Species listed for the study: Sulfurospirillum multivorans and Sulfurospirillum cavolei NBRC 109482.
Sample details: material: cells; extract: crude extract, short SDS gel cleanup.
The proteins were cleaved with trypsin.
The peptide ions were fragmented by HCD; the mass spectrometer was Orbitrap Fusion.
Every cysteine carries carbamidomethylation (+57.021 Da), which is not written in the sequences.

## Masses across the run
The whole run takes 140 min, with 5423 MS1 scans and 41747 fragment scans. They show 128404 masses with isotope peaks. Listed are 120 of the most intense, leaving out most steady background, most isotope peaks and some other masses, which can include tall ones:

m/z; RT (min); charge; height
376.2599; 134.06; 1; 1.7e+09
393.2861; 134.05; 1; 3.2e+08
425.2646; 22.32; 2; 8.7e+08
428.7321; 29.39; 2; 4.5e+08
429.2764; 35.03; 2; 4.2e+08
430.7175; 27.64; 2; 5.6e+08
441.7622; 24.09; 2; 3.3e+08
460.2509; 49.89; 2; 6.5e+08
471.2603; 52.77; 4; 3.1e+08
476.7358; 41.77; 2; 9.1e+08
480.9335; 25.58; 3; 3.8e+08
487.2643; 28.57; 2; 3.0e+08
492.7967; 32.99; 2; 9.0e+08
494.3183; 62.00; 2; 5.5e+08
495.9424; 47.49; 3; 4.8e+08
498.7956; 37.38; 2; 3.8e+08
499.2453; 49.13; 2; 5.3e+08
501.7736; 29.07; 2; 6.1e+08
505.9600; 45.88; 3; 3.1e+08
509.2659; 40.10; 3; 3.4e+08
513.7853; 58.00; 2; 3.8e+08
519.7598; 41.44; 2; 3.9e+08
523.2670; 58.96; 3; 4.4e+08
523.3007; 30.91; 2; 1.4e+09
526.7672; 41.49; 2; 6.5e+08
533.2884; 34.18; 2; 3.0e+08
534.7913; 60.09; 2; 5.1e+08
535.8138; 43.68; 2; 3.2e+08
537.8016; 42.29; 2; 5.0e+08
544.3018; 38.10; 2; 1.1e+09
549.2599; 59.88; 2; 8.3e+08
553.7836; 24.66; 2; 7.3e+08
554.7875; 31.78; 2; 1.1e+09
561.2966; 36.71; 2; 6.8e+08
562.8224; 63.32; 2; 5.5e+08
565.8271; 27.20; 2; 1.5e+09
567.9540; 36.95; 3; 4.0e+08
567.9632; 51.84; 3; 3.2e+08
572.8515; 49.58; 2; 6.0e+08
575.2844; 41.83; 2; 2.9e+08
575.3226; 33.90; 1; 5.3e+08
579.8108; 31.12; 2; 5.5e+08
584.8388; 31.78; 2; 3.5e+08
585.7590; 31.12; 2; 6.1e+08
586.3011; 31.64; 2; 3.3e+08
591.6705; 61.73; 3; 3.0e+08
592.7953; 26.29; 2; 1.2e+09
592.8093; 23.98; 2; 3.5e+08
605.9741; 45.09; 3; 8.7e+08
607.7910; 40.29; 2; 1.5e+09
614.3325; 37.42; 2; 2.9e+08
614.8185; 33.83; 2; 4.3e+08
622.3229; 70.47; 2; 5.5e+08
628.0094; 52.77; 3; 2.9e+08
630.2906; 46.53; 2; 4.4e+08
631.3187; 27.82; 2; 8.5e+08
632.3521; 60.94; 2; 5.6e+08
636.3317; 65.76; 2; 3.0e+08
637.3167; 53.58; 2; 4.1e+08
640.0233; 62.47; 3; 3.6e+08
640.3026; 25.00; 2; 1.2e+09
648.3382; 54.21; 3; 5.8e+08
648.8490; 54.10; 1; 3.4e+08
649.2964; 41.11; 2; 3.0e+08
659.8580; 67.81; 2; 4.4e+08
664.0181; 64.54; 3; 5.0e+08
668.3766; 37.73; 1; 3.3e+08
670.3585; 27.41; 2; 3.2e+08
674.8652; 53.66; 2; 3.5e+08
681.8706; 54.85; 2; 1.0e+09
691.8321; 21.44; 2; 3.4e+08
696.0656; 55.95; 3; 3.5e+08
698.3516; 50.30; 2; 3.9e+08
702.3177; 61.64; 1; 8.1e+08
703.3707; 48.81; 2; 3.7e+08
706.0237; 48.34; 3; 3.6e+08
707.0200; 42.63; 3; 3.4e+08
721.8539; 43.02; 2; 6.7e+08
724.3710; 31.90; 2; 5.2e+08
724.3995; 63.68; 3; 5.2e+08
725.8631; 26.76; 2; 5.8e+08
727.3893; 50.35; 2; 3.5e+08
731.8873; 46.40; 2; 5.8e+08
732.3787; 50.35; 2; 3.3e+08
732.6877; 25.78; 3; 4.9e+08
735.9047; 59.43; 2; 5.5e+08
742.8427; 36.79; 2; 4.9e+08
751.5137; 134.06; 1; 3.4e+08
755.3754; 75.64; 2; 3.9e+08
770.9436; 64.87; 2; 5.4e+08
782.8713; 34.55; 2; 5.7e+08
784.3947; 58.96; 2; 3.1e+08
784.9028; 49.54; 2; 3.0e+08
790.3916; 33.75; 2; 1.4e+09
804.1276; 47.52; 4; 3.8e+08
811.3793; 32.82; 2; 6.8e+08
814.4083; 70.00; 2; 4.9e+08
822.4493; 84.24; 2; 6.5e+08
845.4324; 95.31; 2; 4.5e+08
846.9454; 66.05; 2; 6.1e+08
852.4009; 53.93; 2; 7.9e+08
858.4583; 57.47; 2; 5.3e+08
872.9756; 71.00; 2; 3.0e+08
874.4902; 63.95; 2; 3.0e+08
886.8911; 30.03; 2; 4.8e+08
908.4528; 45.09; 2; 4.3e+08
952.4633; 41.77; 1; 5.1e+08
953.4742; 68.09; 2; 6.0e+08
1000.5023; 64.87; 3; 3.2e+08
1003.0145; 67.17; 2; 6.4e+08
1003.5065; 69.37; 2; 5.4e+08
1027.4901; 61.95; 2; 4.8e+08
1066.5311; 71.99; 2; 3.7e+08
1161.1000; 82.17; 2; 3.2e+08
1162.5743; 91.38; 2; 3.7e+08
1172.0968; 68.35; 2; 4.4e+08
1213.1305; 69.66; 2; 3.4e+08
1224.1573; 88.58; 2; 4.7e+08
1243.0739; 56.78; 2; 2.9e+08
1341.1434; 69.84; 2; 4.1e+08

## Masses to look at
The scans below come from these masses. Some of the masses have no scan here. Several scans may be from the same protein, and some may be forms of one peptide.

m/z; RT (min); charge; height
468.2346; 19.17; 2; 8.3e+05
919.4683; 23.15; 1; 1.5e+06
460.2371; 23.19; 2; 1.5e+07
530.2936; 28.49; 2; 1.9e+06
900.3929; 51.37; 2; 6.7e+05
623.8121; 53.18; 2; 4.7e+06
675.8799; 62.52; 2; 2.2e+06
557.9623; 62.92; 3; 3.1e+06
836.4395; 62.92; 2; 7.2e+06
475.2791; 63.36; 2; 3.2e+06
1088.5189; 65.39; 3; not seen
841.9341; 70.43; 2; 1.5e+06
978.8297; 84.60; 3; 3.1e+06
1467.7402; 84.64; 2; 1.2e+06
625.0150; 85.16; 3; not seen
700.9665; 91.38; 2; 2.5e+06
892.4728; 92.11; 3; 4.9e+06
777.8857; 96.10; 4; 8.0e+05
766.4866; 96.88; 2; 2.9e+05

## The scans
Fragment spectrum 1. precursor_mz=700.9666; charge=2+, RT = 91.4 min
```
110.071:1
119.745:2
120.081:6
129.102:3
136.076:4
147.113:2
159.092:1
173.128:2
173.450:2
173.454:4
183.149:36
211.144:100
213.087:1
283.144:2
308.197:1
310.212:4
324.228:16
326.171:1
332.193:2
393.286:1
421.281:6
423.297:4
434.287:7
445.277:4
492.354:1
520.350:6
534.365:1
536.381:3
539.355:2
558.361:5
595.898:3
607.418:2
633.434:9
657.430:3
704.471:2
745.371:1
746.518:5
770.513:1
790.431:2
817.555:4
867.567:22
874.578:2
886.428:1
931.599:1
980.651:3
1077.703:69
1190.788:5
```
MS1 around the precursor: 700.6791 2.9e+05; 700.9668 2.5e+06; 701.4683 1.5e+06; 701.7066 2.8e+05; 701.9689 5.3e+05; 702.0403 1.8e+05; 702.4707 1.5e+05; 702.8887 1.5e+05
Call: PLIPLPLVIIAGGK
Reliability: 99%
Peak identities: 147.113 y1; 332.193 y4; 445.277 y5; 558.361 y6; 657.430 y7; 770.513 y8; 867.567 y9; 434.287 y9²⁺; 980.651 y10; 1077.703 y11; 539.355 y11²⁺; 1190.788 y12; 595.898 y12²⁺; 211.144 b2; 324.228 b3; 421.281 b4; 534.365 b5; 129.102 y1-H2O; 183.149 a2; 393.286 a4; 308.197 internal PLP; 310.212 internal PLV; 423.297 internal LPLV; 520.350 internal PLPLV; 536.381 internal PLVII; 607.418 internal PLVIIA; 633.434 internal PLPLVI

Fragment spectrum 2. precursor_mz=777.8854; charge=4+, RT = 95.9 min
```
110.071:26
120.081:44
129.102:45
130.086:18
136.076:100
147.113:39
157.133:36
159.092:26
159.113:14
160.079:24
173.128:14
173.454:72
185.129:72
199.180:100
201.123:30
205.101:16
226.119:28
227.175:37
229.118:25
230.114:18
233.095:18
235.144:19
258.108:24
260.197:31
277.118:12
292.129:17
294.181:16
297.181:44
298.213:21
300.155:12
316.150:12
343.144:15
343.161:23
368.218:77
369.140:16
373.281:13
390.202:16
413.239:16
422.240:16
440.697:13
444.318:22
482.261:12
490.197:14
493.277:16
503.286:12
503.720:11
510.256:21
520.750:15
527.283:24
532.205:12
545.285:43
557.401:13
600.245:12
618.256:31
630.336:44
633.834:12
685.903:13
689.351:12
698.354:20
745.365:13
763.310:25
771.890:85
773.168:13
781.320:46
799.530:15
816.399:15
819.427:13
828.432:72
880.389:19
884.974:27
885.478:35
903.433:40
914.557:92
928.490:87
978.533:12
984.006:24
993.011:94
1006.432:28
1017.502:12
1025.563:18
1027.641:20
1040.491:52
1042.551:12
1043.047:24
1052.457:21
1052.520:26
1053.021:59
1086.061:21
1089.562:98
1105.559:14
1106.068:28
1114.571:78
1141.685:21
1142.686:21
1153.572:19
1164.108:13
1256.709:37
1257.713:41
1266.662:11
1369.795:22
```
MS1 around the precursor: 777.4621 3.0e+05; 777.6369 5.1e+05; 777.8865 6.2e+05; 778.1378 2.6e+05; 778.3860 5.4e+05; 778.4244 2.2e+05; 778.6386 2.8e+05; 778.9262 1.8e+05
Call: MTQEGAYVGSVESLLFELLHSADHAQFK isolated at M+1
Reliability: 99%
Peak identities: 147.113 y1; 294.181 y2; 422.240 y3; 493.277 y4; 630.336 y5; 745.365 y6; 816.399 y7; 903.433 y8; 1040.491 y9; 520.750 y9²⁺; 1153.572 y10; 1266.662 y11; 633.834 y11²⁺; 698.354 y12²⁺; 771.890 y13²⁺; 828.432 y14²⁺; 884.974 y15²⁺; 928.490 y16²⁺; 993.011 y17²⁺; 1042.551 y18²⁺; 1086.061 y19²⁺; 1114.571 y20²⁺; 1164.108 y21²⁺; 233.095 b2; 490.197 b4; 618.256 b6; 781.320 b7; 880.389 b8; 129.102 y1-H2O; 130.086 y1-NH3; 689.351 y12-H2O²⁺; 819.427 y14-H2O²⁺; 984.006 y17-H2O²⁺; 1105.559 y20-H2O²⁺; 1106.068 y20-NH3²⁺; 343.144 b3-H2O; 600.245 b6-H2O; 763.310 b7-H2O; 1006.432 b10-H2O; 205.101 a2; 173.128 internal SL-CO; 199.180 internal LL-CO; 201.123 internal SL; 227.175 internal LL; 229.118 internal VE; 230.114 internal TQ; 258.108 internal QE; 277.118 internal FE; 292.129 internal GAY; 316.150 internal SVE; 390.202 internal LFE; 503.286 internal LLFE; 110.071 immonium H; 120.081 immonium F; 136.076 immonium Y; 885.478 y15²⁺ M+1; 1043.047 y18²⁺ M+1

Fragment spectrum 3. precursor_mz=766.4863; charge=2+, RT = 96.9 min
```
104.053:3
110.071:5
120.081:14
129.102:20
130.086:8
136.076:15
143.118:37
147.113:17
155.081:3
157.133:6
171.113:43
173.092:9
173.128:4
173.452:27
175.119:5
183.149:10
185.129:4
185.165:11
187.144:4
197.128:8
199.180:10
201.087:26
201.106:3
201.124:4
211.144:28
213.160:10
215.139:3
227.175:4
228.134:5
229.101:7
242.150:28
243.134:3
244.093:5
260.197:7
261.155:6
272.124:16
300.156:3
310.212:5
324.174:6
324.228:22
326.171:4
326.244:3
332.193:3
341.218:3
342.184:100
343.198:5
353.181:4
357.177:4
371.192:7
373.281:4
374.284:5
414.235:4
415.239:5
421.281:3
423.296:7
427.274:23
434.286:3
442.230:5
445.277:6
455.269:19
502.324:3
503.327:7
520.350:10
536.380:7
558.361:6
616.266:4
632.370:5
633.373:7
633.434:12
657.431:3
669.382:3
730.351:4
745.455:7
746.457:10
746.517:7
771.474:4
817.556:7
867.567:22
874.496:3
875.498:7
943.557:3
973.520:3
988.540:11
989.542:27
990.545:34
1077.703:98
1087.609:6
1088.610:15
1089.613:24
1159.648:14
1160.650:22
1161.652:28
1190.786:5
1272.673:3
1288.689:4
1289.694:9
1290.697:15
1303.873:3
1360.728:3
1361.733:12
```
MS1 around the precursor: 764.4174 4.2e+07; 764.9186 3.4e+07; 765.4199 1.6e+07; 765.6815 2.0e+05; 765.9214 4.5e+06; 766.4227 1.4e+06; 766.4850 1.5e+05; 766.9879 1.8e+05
Against scan 1, this peptide measures about 131.04 Da heavier. The peaks in common include scan 1's y4, y5, y6, y7, y9, y9²⁺, y11 and y12. Moved by the same mass: scan 1's b2 to 342.184 (b3 here), b3 to 455.269 (b4 here).
Call: MPLIPLPLVIIAGGK
Reliability: 99%
Peak identities: 147.113 y1; 261.155 y3; 332.193 y4; 445.277 y5; 558.361 y6; 657.431 y7; 867.567 y9; 434.286 y9²⁺; 1077.703 y11; 1190.786 y12; 1303.873 y13; 229.101 b2; 342.184 b3; 455.269 b4; 129.102 y1-H2O; 130.086 y1-NH3; 324.174 b3-H2O; 201.106 a2; 427.274 a4; 242.150 internal IAG; 310.212 internal PLV; 324.228 internal PLI; 326.244 internal LVI; 421.281 internal PLIP; 423.296 internal LPLV; 520.350 internal PLPLV; 536.380 internal PLVII; 633.434 internal PLPLVI; 104.053 immonium M

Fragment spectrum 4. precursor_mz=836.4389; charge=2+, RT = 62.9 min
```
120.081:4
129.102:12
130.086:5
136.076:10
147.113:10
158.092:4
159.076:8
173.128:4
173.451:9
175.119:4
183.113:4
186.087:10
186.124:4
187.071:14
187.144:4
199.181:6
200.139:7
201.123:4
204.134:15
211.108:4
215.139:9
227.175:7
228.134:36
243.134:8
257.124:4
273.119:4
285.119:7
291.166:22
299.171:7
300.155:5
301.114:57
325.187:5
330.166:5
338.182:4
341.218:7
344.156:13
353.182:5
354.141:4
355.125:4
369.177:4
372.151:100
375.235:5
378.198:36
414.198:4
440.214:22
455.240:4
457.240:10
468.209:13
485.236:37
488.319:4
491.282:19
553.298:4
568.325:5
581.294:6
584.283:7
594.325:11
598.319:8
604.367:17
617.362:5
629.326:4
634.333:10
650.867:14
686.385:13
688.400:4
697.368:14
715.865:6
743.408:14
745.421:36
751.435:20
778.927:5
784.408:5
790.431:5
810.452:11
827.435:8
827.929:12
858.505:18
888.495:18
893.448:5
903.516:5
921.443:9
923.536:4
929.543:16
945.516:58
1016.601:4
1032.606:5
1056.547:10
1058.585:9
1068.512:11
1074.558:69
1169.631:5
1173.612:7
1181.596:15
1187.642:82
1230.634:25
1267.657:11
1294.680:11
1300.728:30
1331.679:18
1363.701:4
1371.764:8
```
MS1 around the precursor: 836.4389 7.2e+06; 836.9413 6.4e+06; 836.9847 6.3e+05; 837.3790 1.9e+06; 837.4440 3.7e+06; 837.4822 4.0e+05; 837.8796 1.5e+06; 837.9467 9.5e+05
Call: DANALLEGHFLLSSGK
Reliability: 99%
Peak identities: 147.113 y1; 204.134 y2; 291.166 y3; 378.198 y4; 491.282 y5; 604.367 y6; 751.435 y7; 888.495 y8; 945.516 y9; 1074.558 y10; 1187.642 y11; 594.325 y11²⁺; 1300.728 y12; 650.867 y12²⁺; 1371.764 y13; 686.385 y13²⁺; 743.408 y14²⁺; 778.927 y15²⁺; 187.071 b2; 301.114 b3; 372.151 b4; 485.236 b5; 598.319 b6; 921.443 b9; 1068.512 b10; 1181.596 b11; 1294.680 b12; 129.102 y1-H2O; 130.086 y1-NH3; 186.124 y2-H2O; 1056.547 y10-H2O; 1169.631 y11-H2O; 354.141 b4-H2O; 355.125 b4-NH3; 468.209 b5-NH3; 581.294 b6-NH3; 1363.701 b13-H2O; 159.076 a2; 273.119 a3; 344.156 a4; 457.240 a5; 893.448 a9; 827.435 p-H2O²⁺; 827.929 p-NH3²⁺; 158.092 internal AN-CO; 173.128 internal LS-CO; 183.113 internal LS-H2O; 186.087 internal AN; 199.181 internal LL-CO; 201.123 internal LS; 215.139 internal LE-CO; 227.175 internal LL; 243.134 internal LE; 257.124 internal ANA; 299.171 internal NAL; 300.155 internal LEG; 455.240 internal GHFL; 120.081 immonium F

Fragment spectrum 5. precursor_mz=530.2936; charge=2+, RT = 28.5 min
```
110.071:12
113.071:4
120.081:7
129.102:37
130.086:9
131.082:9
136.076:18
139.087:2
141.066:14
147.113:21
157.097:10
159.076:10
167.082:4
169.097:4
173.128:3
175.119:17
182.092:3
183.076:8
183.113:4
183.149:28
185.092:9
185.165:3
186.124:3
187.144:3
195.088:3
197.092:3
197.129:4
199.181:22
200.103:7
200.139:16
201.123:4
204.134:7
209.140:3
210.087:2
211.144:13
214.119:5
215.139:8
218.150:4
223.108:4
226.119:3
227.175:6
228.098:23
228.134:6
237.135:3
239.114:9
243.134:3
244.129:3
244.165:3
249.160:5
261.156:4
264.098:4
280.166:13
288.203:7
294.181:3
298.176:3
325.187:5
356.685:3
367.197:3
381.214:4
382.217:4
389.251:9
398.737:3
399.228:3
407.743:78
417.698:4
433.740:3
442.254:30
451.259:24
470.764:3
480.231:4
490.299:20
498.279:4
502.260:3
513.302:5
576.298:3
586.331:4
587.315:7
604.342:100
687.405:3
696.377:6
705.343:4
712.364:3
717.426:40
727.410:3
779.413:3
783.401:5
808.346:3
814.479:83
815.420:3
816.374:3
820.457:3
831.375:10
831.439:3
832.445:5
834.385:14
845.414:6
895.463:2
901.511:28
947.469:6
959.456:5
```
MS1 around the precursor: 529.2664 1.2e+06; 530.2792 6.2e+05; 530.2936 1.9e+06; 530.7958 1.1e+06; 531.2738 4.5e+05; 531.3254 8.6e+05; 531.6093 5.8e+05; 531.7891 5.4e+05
Call: GTSPINTTIR
Reliability: 99%
Peak identities: 175.119 y1; 288.203 y2; 389.251 y3; 490.299 y4; 604.342 y5; 717.426 y6; 814.479 y7; 407.743 y7²⁺; 901.511 y8; 451.259 y8²⁺; 159.076 b2; 586.331 y5-H2O; 587.315 y5-NH3; 398.737 y7-H2O²⁺; 399.228 y7-NH3²⁺; 442.254 y8-H2O²⁺; 141.066 b2-H2O; 228.098 b3-H2O; 131.082 a2; 157.097 internal SP-CO; 167.082 internal SP-H2O; 183.149 internal PI-CO; 185.092 internal SP; 187.144 internal TI-CO; 197.129 internal TI-H2O; 200.139 internal IN-CO; 211.144 internal PI; 215.139 internal TI; 228.134 internal IN; 280.166 internal SPI-H2O; 298.176 internal SPI; 325.187 internal PIN

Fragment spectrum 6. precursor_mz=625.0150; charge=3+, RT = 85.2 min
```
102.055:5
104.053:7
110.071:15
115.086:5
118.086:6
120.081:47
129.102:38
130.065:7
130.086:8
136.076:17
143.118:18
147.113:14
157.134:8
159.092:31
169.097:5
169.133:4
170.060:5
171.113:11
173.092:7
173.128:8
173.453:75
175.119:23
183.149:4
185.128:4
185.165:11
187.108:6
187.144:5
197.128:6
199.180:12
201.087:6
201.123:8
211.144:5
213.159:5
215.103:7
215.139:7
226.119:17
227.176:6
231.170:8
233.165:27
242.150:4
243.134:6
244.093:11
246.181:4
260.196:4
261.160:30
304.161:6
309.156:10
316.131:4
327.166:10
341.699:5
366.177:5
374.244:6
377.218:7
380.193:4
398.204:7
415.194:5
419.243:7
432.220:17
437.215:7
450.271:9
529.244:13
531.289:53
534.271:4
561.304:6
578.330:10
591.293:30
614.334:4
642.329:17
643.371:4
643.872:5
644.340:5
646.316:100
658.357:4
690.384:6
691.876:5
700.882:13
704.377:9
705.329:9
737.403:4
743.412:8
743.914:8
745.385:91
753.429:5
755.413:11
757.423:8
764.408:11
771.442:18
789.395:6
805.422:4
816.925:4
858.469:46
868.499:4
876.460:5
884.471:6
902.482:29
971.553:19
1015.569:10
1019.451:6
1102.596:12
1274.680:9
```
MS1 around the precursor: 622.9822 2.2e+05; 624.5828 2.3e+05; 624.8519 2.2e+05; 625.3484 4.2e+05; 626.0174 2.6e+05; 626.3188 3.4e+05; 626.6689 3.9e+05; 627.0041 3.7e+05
Call: LFLPQTAMLLVDVQER
Reliability: 99%
Peak identities: 175.119 y1; 304.161 y2; 432.220 y3; 531.289 y4; 646.316 y5; 745.385 y6; 858.469 y7; 971.553 y8; 1102.596 y9; 1274.680 y11; 261.160 b2; 374.244 b3; 771.442 b7; 902.482 b8; 1015.569 b9; 415.194 y3-NH3; 753.429 b7-H2O; 884.471 b8-H2O; 233.165 a2; 173.092 internal TA; 183.149 internal LP-CO; 185.165 internal LV-CO; 187.108 internal VD-CO; 199.180 internal LL-CO; 211.144 internal LP; 213.159 internal LV; 215.103 internal VD; 226.119 internal PQ; 227.176 internal LL; 309.156 internal PQT-H2O; 327.166 internal PQT; 398.204 internal PQTA; 529.244 internal PQTAM; 642.329 internal PQTAML; 102.055 immonium E; 104.053 immonium M; 120.081 immonium F

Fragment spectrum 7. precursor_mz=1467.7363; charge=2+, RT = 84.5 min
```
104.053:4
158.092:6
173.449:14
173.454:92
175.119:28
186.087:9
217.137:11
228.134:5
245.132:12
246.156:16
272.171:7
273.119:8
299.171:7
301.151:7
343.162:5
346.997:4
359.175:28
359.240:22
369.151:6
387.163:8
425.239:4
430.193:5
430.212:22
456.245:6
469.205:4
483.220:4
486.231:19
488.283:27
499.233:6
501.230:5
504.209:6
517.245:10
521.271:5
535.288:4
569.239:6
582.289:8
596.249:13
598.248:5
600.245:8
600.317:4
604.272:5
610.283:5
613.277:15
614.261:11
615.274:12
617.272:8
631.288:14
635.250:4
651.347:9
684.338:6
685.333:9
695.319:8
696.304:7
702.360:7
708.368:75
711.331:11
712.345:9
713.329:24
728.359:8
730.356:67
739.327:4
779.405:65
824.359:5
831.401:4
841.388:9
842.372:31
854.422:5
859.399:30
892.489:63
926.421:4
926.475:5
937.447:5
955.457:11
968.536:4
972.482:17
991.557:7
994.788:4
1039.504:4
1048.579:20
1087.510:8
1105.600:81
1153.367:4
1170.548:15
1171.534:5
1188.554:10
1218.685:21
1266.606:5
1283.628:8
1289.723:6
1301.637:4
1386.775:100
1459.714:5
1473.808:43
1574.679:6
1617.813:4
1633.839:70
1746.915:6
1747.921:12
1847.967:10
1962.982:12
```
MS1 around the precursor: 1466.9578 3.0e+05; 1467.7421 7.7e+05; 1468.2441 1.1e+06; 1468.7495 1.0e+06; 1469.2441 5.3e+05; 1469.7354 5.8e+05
Call: MINASNVEIDTICSPALGGVLAGYELAR
Reliability: 99%
Peak identities: 175.119 y1; 246.156 y2; 359.240 y3; 488.283 y4; 651.347 y5; 708.368 y6; 779.405 y7; 892.489 y8; 991.557 y9; 1048.579 y10; 1105.600 y11; 1218.685 y12; 1289.723 y13; 1386.775 y14; 1473.808 y15; 1633.839 y16; 1746.915 y17; 1847.967 y18; 1962.982 y19; 245.132 b2; 359.175 b3; 430.212 b4; 517.245 b5; 631.288 b6; 730.356 b7; 859.399 b8; 972.482 b9; 1087.510 b10; 1188.554 b11; 1301.637 b12; 158.092 y1-NH3; 499.233 b5-H2O; 613.277 b6-H2O; 614.261 b6-NH3; 712.345 b7-H2O; 713.329 b7-NH3; 841.388 b8-H2O; 842.372 b8-NH3; 955.457 b9-NH3; 1170.548 b11-H2O; 1171.534 b11-NH3; 1283.628 b12-H2O; 217.137 a2; 702.360 a7; 831.401 a8; 186.087 internal NA; 228.134 internal IN; 273.119 internal NAS; 299.171 internal INA; 301.151 internal SNV; 343.162 internal NVE; 387.163 internal NASN; 430.193 internal SNVE; 456.245 internal NVEI; 104.053 immonium M; 1747.921 y17 M+1

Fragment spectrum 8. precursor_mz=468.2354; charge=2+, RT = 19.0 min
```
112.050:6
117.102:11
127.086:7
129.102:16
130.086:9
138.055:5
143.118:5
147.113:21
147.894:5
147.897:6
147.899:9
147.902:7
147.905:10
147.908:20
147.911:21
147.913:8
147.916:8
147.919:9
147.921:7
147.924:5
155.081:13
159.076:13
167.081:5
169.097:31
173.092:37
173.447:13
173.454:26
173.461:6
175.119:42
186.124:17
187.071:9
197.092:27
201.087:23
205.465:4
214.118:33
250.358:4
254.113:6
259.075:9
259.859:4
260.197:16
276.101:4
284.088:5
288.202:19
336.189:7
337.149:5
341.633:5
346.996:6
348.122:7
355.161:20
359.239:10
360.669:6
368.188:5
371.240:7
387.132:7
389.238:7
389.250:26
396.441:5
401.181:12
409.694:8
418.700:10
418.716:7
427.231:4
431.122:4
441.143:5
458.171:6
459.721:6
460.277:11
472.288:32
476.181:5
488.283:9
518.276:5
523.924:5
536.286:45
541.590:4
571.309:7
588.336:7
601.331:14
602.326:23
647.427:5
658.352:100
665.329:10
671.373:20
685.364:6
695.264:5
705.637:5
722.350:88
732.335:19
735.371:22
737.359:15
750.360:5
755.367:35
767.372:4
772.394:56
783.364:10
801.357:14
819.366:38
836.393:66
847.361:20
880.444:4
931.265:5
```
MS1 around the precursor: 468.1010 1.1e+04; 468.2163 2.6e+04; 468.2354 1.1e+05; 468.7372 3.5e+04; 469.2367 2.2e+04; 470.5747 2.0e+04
Call: VNGEM(ox)TIR
Reliability: 99%
Peak identities: 175.119 y1; 288.202 y2; 389.250 y3; 536.286 y4; 665.329 y5; 722.350 y6; 836.393 y7; 418.700 y7²⁺; 214.118 b2; 371.240 y3-H2O; 472.288 y4-CH4SO; 518.276 y4-H2O; 601.331 y5-CH4SO; 658.352 y6-CH4SO; 772.394 y7-CH4SO; 819.366 y7-NH3; 409.694 y7-H2O²⁺; 197.092 b2-NH3; 254.113 b3-NH3; 186.124 a2; 459.721 p-NH3²⁺
Another precursor seems to contribute: AEM(ox)QAELK, 2+, precursor 468.23. Ions: 147.113 y1; 201.087 b2; 260.197 y2; 348.122 b3; 389.238 y3; 460.277 y4; 476.181 b4; 588.336 y5; 735.371 y6

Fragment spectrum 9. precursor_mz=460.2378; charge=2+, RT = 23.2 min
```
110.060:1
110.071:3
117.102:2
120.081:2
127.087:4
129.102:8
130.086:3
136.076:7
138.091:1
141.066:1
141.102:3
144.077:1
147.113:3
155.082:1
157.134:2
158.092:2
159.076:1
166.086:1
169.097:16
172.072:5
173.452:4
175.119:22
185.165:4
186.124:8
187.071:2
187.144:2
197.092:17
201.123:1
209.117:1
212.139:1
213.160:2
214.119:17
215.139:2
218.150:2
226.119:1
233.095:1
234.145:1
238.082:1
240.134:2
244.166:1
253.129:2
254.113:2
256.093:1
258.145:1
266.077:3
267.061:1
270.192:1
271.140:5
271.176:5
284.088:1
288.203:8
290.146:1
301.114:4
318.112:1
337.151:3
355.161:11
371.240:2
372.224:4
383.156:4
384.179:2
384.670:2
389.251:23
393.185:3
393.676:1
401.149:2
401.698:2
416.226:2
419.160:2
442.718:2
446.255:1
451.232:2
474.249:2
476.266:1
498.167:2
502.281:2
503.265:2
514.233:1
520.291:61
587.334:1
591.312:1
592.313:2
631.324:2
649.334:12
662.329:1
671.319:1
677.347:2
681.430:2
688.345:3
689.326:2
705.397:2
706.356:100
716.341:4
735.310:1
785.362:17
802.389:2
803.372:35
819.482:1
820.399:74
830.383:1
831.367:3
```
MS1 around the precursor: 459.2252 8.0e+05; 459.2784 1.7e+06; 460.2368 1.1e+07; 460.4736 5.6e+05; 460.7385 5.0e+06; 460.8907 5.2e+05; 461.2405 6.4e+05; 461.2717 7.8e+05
Relative to scan 8, the neutral mass is about 16.00 Da lighter. Recurring here: that scan's b2, y1, y2 and y3. Shifted by that mass: that scan's y4 to 520.291, y5 to 649.334, y6 to 706.356, y7 to 820.399.
Call: VNGEMTIR
Reliability: 99%
Peak identities: 175.119 y1; 288.203 y2; 389.251 y3; 520.291 y4; 649.334 y5; 706.356 y6; 820.399 y7; 214.119 b2; 271.140 b3; 158.092 y1-NH3; 270.192 y2-H2O; 271.176 y2-NH3; 371.240 y3-H2O; 372.224 y3-NH3; 502.281 y4-H2O; 503.265 y4-NH3; 631.324 y5-H2O; 688.345 y6-H2O; 689.326 y6-NH3; 802.389 y7-H2O; 803.372 y7-NH3; 401.698 y7-H2O²⁺; 197.092 b2-NH3; 253.129 b3-H2O; 254.113 b3-NH3; 383.156 b4-NH3; 186.124 a2; 451.232 p-H2O²⁺; 144.077 internal NG-CO; 159.076 internal GE-CO; 172.072 internal NG; 187.071 internal GE; 187.144 internal TI-CO; 215.139 internal TI; 233.095 internal MT; 301.114 internal NGE; 318.112 internal GEM; 419.160 internal GEMT

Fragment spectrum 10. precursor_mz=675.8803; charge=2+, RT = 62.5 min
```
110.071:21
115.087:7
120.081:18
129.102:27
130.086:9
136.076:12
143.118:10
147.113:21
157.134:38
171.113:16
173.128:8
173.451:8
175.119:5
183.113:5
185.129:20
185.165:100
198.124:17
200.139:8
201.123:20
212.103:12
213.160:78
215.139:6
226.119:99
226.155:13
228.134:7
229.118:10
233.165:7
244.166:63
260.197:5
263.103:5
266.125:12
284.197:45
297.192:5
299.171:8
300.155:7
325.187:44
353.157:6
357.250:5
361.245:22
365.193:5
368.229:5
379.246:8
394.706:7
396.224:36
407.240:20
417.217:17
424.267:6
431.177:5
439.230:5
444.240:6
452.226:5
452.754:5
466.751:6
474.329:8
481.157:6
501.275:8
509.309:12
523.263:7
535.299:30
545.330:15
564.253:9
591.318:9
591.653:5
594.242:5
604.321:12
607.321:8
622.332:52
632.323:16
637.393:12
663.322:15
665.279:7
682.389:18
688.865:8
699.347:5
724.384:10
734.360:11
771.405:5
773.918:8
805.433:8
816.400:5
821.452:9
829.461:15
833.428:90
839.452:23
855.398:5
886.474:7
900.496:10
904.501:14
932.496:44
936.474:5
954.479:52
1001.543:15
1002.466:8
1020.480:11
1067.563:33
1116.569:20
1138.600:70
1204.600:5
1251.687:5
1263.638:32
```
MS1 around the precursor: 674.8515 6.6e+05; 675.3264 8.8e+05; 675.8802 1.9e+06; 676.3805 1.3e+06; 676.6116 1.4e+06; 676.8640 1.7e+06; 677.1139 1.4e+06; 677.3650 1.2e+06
Call: VLALDSDYITLK
Reliability: 99%
Peak identities: 147.113 y1; 260.197 y2; 361.245 y3; 474.329 y4; 637.393 y5; 839.452 y7; 954.479 y8; 1067.563 y9; 1138.600 y10; 1251.687 y11; 213.160 b2; 284.197 b3; 129.102 y1-H2O; 130.086 y1-NH3; 936.474 y8-H2O; 185.165 a2; 300.155 internal ALD; 431.177 internal LDSD; 481.157 internal DSDY; 136.076 immonium Y

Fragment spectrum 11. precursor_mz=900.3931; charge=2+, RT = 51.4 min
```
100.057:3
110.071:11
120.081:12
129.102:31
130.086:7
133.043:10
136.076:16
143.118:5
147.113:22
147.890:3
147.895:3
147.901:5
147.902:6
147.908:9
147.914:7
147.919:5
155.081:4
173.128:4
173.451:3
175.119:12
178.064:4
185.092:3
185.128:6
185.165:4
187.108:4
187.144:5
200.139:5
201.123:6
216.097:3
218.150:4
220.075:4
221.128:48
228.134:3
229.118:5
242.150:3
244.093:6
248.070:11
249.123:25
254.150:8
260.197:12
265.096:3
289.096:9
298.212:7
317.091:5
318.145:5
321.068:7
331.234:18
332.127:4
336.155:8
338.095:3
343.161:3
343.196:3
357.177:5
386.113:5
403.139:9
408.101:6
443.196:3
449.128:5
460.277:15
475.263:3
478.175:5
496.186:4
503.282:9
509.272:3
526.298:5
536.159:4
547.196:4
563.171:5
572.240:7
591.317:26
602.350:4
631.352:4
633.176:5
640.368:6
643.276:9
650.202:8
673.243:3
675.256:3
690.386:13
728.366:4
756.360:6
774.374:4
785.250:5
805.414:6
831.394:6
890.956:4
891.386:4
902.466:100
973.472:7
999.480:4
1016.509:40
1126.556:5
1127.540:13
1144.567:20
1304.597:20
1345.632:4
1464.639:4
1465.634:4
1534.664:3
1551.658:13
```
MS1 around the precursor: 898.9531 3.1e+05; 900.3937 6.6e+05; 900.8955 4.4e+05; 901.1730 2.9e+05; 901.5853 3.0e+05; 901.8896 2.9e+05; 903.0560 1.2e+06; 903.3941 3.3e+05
Call: TFSCCQNPDVMEALK
Reliability: 99%
Peak identities: 147.113 y1; 260.197 y2; 331.234 y3; 460.277 y4; 591.317 y5; 690.386 y6; 805.414 y7; 902.466 y8; 1016.509 y9; 1144.567 y10; 1304.597 y11; 1464.639 y12; 1551.658 y13; 249.123 b2; 336.155 b3; 496.186 b4; 129.102 y1-H2O; 130.086 y1-NH3; 999.480 y9-NH3; 1126.556 y10-H2O; 1127.540 y10-NH3; 318.145 b3-H2O; 478.175 b4-H2O; 221.128 a2; 891.386 p-H2O²⁺; 185.128 internal AL; 220.075 internal SC-CO; 248.070 internal SC; 289.096 internal CQ; 321.068 internal CC; 332.127 internal MEA; 403.139 internal CQN; 408.101 internal SCC; 443.196 internal PDVM; 449.128 internal CCQ; 536.159 internal SCCQ; 563.171 internal CCQN; 572.240 internal PDVME; 643.276 internal PDVMEA; 120.081 immonium F; 133.043 immonium C(cam); 1465.634 y12 M+1

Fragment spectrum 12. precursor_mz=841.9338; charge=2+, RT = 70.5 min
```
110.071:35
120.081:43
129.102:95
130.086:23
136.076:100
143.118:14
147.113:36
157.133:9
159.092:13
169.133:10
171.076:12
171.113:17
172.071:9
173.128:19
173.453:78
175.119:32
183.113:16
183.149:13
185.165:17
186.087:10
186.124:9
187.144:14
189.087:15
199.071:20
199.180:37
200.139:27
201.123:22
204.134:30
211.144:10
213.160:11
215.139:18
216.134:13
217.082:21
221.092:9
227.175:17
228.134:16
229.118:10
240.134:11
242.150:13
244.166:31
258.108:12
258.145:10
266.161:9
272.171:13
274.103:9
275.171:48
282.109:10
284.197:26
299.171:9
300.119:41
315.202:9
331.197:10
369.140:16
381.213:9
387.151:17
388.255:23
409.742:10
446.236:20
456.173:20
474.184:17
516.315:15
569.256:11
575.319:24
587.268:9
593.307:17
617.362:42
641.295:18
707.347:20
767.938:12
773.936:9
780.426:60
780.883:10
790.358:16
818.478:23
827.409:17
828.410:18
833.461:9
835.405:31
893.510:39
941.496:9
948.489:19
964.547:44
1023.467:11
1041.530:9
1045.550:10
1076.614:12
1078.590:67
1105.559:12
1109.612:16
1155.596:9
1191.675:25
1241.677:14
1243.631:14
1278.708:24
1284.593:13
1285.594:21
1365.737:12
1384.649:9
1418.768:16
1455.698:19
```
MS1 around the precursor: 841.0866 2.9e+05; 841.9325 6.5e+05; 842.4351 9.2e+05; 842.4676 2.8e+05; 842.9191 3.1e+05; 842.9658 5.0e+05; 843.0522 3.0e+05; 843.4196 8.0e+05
Call: DTTSSLNALYTQIAGK
Reliability: 99%
Peak identities: 147.113 y1; 204.134 y2; 275.171 y3; 388.255 y4; 516.315 y5; 617.362 y6; 780.426 y7; 893.510 y8; 964.547 y9; 1078.590 y10; 1191.675 y11; 1278.708 y12; 1365.737 y13; 217.082 b2; 790.358 b8; 129.102 y1-H2O; 130.086 y1-NH3; 186.124 y2-H2O; 258.145 y3-NH3; 199.071 b2-H2O; 300.119 b3-H2O; 387.151 b4-H2O; 474.184 b5-H2O; 587.268 b6-H2O; 189.087 a2; 242.150 internal IAG; 299.171 internal LNA; 136.076 immonium Y

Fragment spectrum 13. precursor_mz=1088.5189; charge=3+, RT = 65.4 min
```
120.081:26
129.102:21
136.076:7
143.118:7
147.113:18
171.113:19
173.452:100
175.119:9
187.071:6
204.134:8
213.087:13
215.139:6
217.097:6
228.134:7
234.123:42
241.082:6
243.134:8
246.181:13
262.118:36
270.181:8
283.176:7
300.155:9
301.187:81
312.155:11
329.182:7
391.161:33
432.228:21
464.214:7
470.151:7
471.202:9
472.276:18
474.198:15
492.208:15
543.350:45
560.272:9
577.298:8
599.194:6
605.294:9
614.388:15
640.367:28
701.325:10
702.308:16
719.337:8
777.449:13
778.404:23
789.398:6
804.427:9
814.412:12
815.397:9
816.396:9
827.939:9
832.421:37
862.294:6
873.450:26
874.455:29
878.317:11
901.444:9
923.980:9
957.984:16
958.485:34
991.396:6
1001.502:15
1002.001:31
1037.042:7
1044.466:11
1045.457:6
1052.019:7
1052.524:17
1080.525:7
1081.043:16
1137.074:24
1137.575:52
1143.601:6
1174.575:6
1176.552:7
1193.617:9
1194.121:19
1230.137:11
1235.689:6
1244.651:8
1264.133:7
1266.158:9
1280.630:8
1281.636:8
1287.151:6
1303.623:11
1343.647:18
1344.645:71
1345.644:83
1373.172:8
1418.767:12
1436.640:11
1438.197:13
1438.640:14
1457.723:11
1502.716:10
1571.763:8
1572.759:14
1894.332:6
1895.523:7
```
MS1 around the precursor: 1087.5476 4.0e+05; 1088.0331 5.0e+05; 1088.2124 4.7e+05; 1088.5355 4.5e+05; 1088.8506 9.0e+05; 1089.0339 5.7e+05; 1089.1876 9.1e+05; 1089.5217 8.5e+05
Call: NFEEGDDAIVATSPCASHQLCAIYAPSIVK
Reliability: 90%
Peak identities: 147.113 y1; 246.181 y2; 543.350 y5; 614.388 y6; 777.449 y7; 957.984 y17²⁺; 1001.502 y18²⁺; 1052.019 y19²⁺; 1137.074 y21²⁺; 1193.617 y22²⁺; 262.118 b2; 391.161 b3; 878.317 b8; 991.396 b9; 129.102 y1-H2O; 215.139 y4-NH3²⁺; 234.123 a2; 300.155 internal DAI; 120.081 immonium F; 136.076 immonium Y; 958.485 y17²⁺ M+1; 1002.001 y18²⁺ M+1; 1052.524 y19²⁺ M+1; 1137.575 y21²⁺ M+1; 1194.121 y22²⁺ M+1

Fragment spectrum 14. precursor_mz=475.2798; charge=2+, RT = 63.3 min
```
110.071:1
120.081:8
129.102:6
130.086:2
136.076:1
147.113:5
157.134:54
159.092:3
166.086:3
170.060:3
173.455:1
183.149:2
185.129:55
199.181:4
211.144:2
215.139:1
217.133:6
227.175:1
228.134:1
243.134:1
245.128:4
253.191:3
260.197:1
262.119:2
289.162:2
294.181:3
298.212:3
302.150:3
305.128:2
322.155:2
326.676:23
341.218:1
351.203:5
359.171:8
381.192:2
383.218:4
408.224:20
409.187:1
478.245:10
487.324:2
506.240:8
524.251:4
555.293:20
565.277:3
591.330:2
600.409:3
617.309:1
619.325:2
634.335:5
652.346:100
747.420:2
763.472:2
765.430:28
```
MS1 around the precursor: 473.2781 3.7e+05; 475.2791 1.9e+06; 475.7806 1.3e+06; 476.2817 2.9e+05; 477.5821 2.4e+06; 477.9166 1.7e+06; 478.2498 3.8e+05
Call: ALLPFGGFK
Reliability: 99%
Peak identities: 147.113 y1; 294.181 y2; 351.203 y3; 408.224 y4; 555.293 y5; 652.346 y6; 326.676 y6²⁺; 765.430 y7; 383.218 y7²⁺; 185.129 b2; 298.212 b3; 129.102 y1-H2O; 130.086 y1-NH3; 157.134 a2; 183.149 internal LP-CO; 199.181 internal LL-CO; 211.144 internal LP; 217.133 internal PF-CO; 227.175 internal LL; 245.128 internal PF; 262.119 internal FGG; 302.150 internal PFG; 359.171 internal PFGG; 409.187 internal FGGF; 506.240 internal PFGGF; 120.081 immonium F

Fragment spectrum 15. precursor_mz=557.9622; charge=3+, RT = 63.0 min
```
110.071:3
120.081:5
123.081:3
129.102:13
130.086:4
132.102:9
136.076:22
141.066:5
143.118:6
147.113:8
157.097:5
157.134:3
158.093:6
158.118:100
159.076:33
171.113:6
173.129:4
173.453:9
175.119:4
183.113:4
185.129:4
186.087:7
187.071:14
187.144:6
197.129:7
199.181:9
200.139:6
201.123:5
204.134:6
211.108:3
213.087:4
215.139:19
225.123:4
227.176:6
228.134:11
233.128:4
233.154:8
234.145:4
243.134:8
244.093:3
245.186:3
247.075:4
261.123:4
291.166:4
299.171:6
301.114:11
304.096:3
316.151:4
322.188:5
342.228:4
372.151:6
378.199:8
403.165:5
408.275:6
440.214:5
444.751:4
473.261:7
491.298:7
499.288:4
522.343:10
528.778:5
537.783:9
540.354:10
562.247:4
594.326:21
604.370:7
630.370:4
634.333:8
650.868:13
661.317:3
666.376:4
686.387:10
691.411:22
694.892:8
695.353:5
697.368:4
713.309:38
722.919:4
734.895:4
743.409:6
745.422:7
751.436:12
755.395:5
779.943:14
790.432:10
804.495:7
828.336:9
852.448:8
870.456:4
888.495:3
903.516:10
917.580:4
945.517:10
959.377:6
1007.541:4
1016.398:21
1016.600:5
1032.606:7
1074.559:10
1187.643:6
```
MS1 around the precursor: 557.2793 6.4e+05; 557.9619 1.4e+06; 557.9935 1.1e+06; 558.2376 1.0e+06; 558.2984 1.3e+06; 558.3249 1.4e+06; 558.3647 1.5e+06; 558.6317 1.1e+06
Same neutral mass as scan 4, in a different charge state and at about the same time. Shared peaks include that scan's y8, y9, y10, y11, y11²⁺, y12²⁺, y13²⁺ and y14²⁺.
Call: DANALLEGHFLLSSGK
Reliability: 99%
Peak identities: 147.113 y1; 204.134 y2; 291.166 y3; 378.199 y4; 604.370 y6; 751.436 y7; 888.495 y8; 444.751 y8²⁺; 945.517 y9; 473.261 y9²⁺; 1074.559 y10; 537.783 y10²⁺; 1187.643 y11; 594.326 y11²⁺; 650.868 y12²⁺; 686.387 y13²⁺; 743.409 y14²⁺; 187.071 b2; 301.114 b3; 372.151 b4; 129.102 y1-H2O; 130.086 y1-NH3; 528.778 y10-H2O²⁺; 734.895 y14-NH3²⁺; 159.076 a2; 299.171 internal NAL; 110.071 immonium H; 120.081 immonium F

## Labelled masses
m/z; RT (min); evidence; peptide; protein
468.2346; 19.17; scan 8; VNGEM(ox)TIR; pyrE
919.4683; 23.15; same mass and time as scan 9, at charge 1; VNGEMTIR; pyrE
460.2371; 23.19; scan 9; VNGEMTIR; pyrE
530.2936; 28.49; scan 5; GTSPINTTIR; Calx-beta domain-containing protein (A0AA86AKX6)
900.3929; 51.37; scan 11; TFSCCQNPDVMEALK; Isochorismatase family protein (A0AA86AKM1)
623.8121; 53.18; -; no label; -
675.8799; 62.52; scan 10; VLALDSDYITLK; Calx-beta domain-containing protein (A0AA86AKX6)
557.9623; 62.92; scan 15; DANALLEGHFLLSSGK; pyrE
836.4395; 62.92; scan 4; DANALLEGHFLLSSGK; pyrE
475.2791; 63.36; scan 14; ALLPFGGFK; mobA
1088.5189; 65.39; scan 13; NFEEGDDAIVATSPCASHQLCAIYAPSIVK; mobA
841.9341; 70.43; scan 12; DTTSSLNALYTQIAGK; Calx-beta domain-containing protein (A0AA86AKX6)
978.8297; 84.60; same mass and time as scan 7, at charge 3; MINASNVEIDTICSPALGGVLAGYELAR; pyrE
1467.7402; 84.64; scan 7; MINASNVEIDTICSPALGGVLAGYELAR; pyrE
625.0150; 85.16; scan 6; LFLPQTAMLLVDVQER; Isochorismatase family protein (A0AA86AKM1)
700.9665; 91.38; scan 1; PLIPLPLVIIAGGK; mobA
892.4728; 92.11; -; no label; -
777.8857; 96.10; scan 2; MTQEGAYVGSVESLLFELLHSADHAQFK isolated at M+1; Isochorismatase family protein (A0AA86AKM1)
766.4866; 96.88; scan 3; MPLIPLPLVIIAGGK; mobA

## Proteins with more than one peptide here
- Scans 1, 3, 13 and 14: 4 peptides of Probable molybdenum cofactor guanylyltransferase (mobA, A0AA86E0W5). These scans cover residues 1-15, 24-32 and 113-142 of its 191 residues.
- Scans 2, 6 and 11: 3 peptides of Isochorismatase family protein (SMUL_1050, A0AA86AKM1). These scans cover residues 3-18, 78-92 and 146-173 of its 182 residues.
- Scans 4, 7, 8, 9 and 15: 3 peptides of Orotate phosphoribosyltransferase (pyrE, A0AA86AP54). These scans cover residues 9-24, 52-79 and 91-98 of its 202 residues.
- Scans 5, 10 and 12: 3 peptides of Calx-beta domain-containing protein (SMUL_1093, A0AA86AKX6). These scans cover residues 805-820, 826-837 and 1250-1259 of its 1396 residues.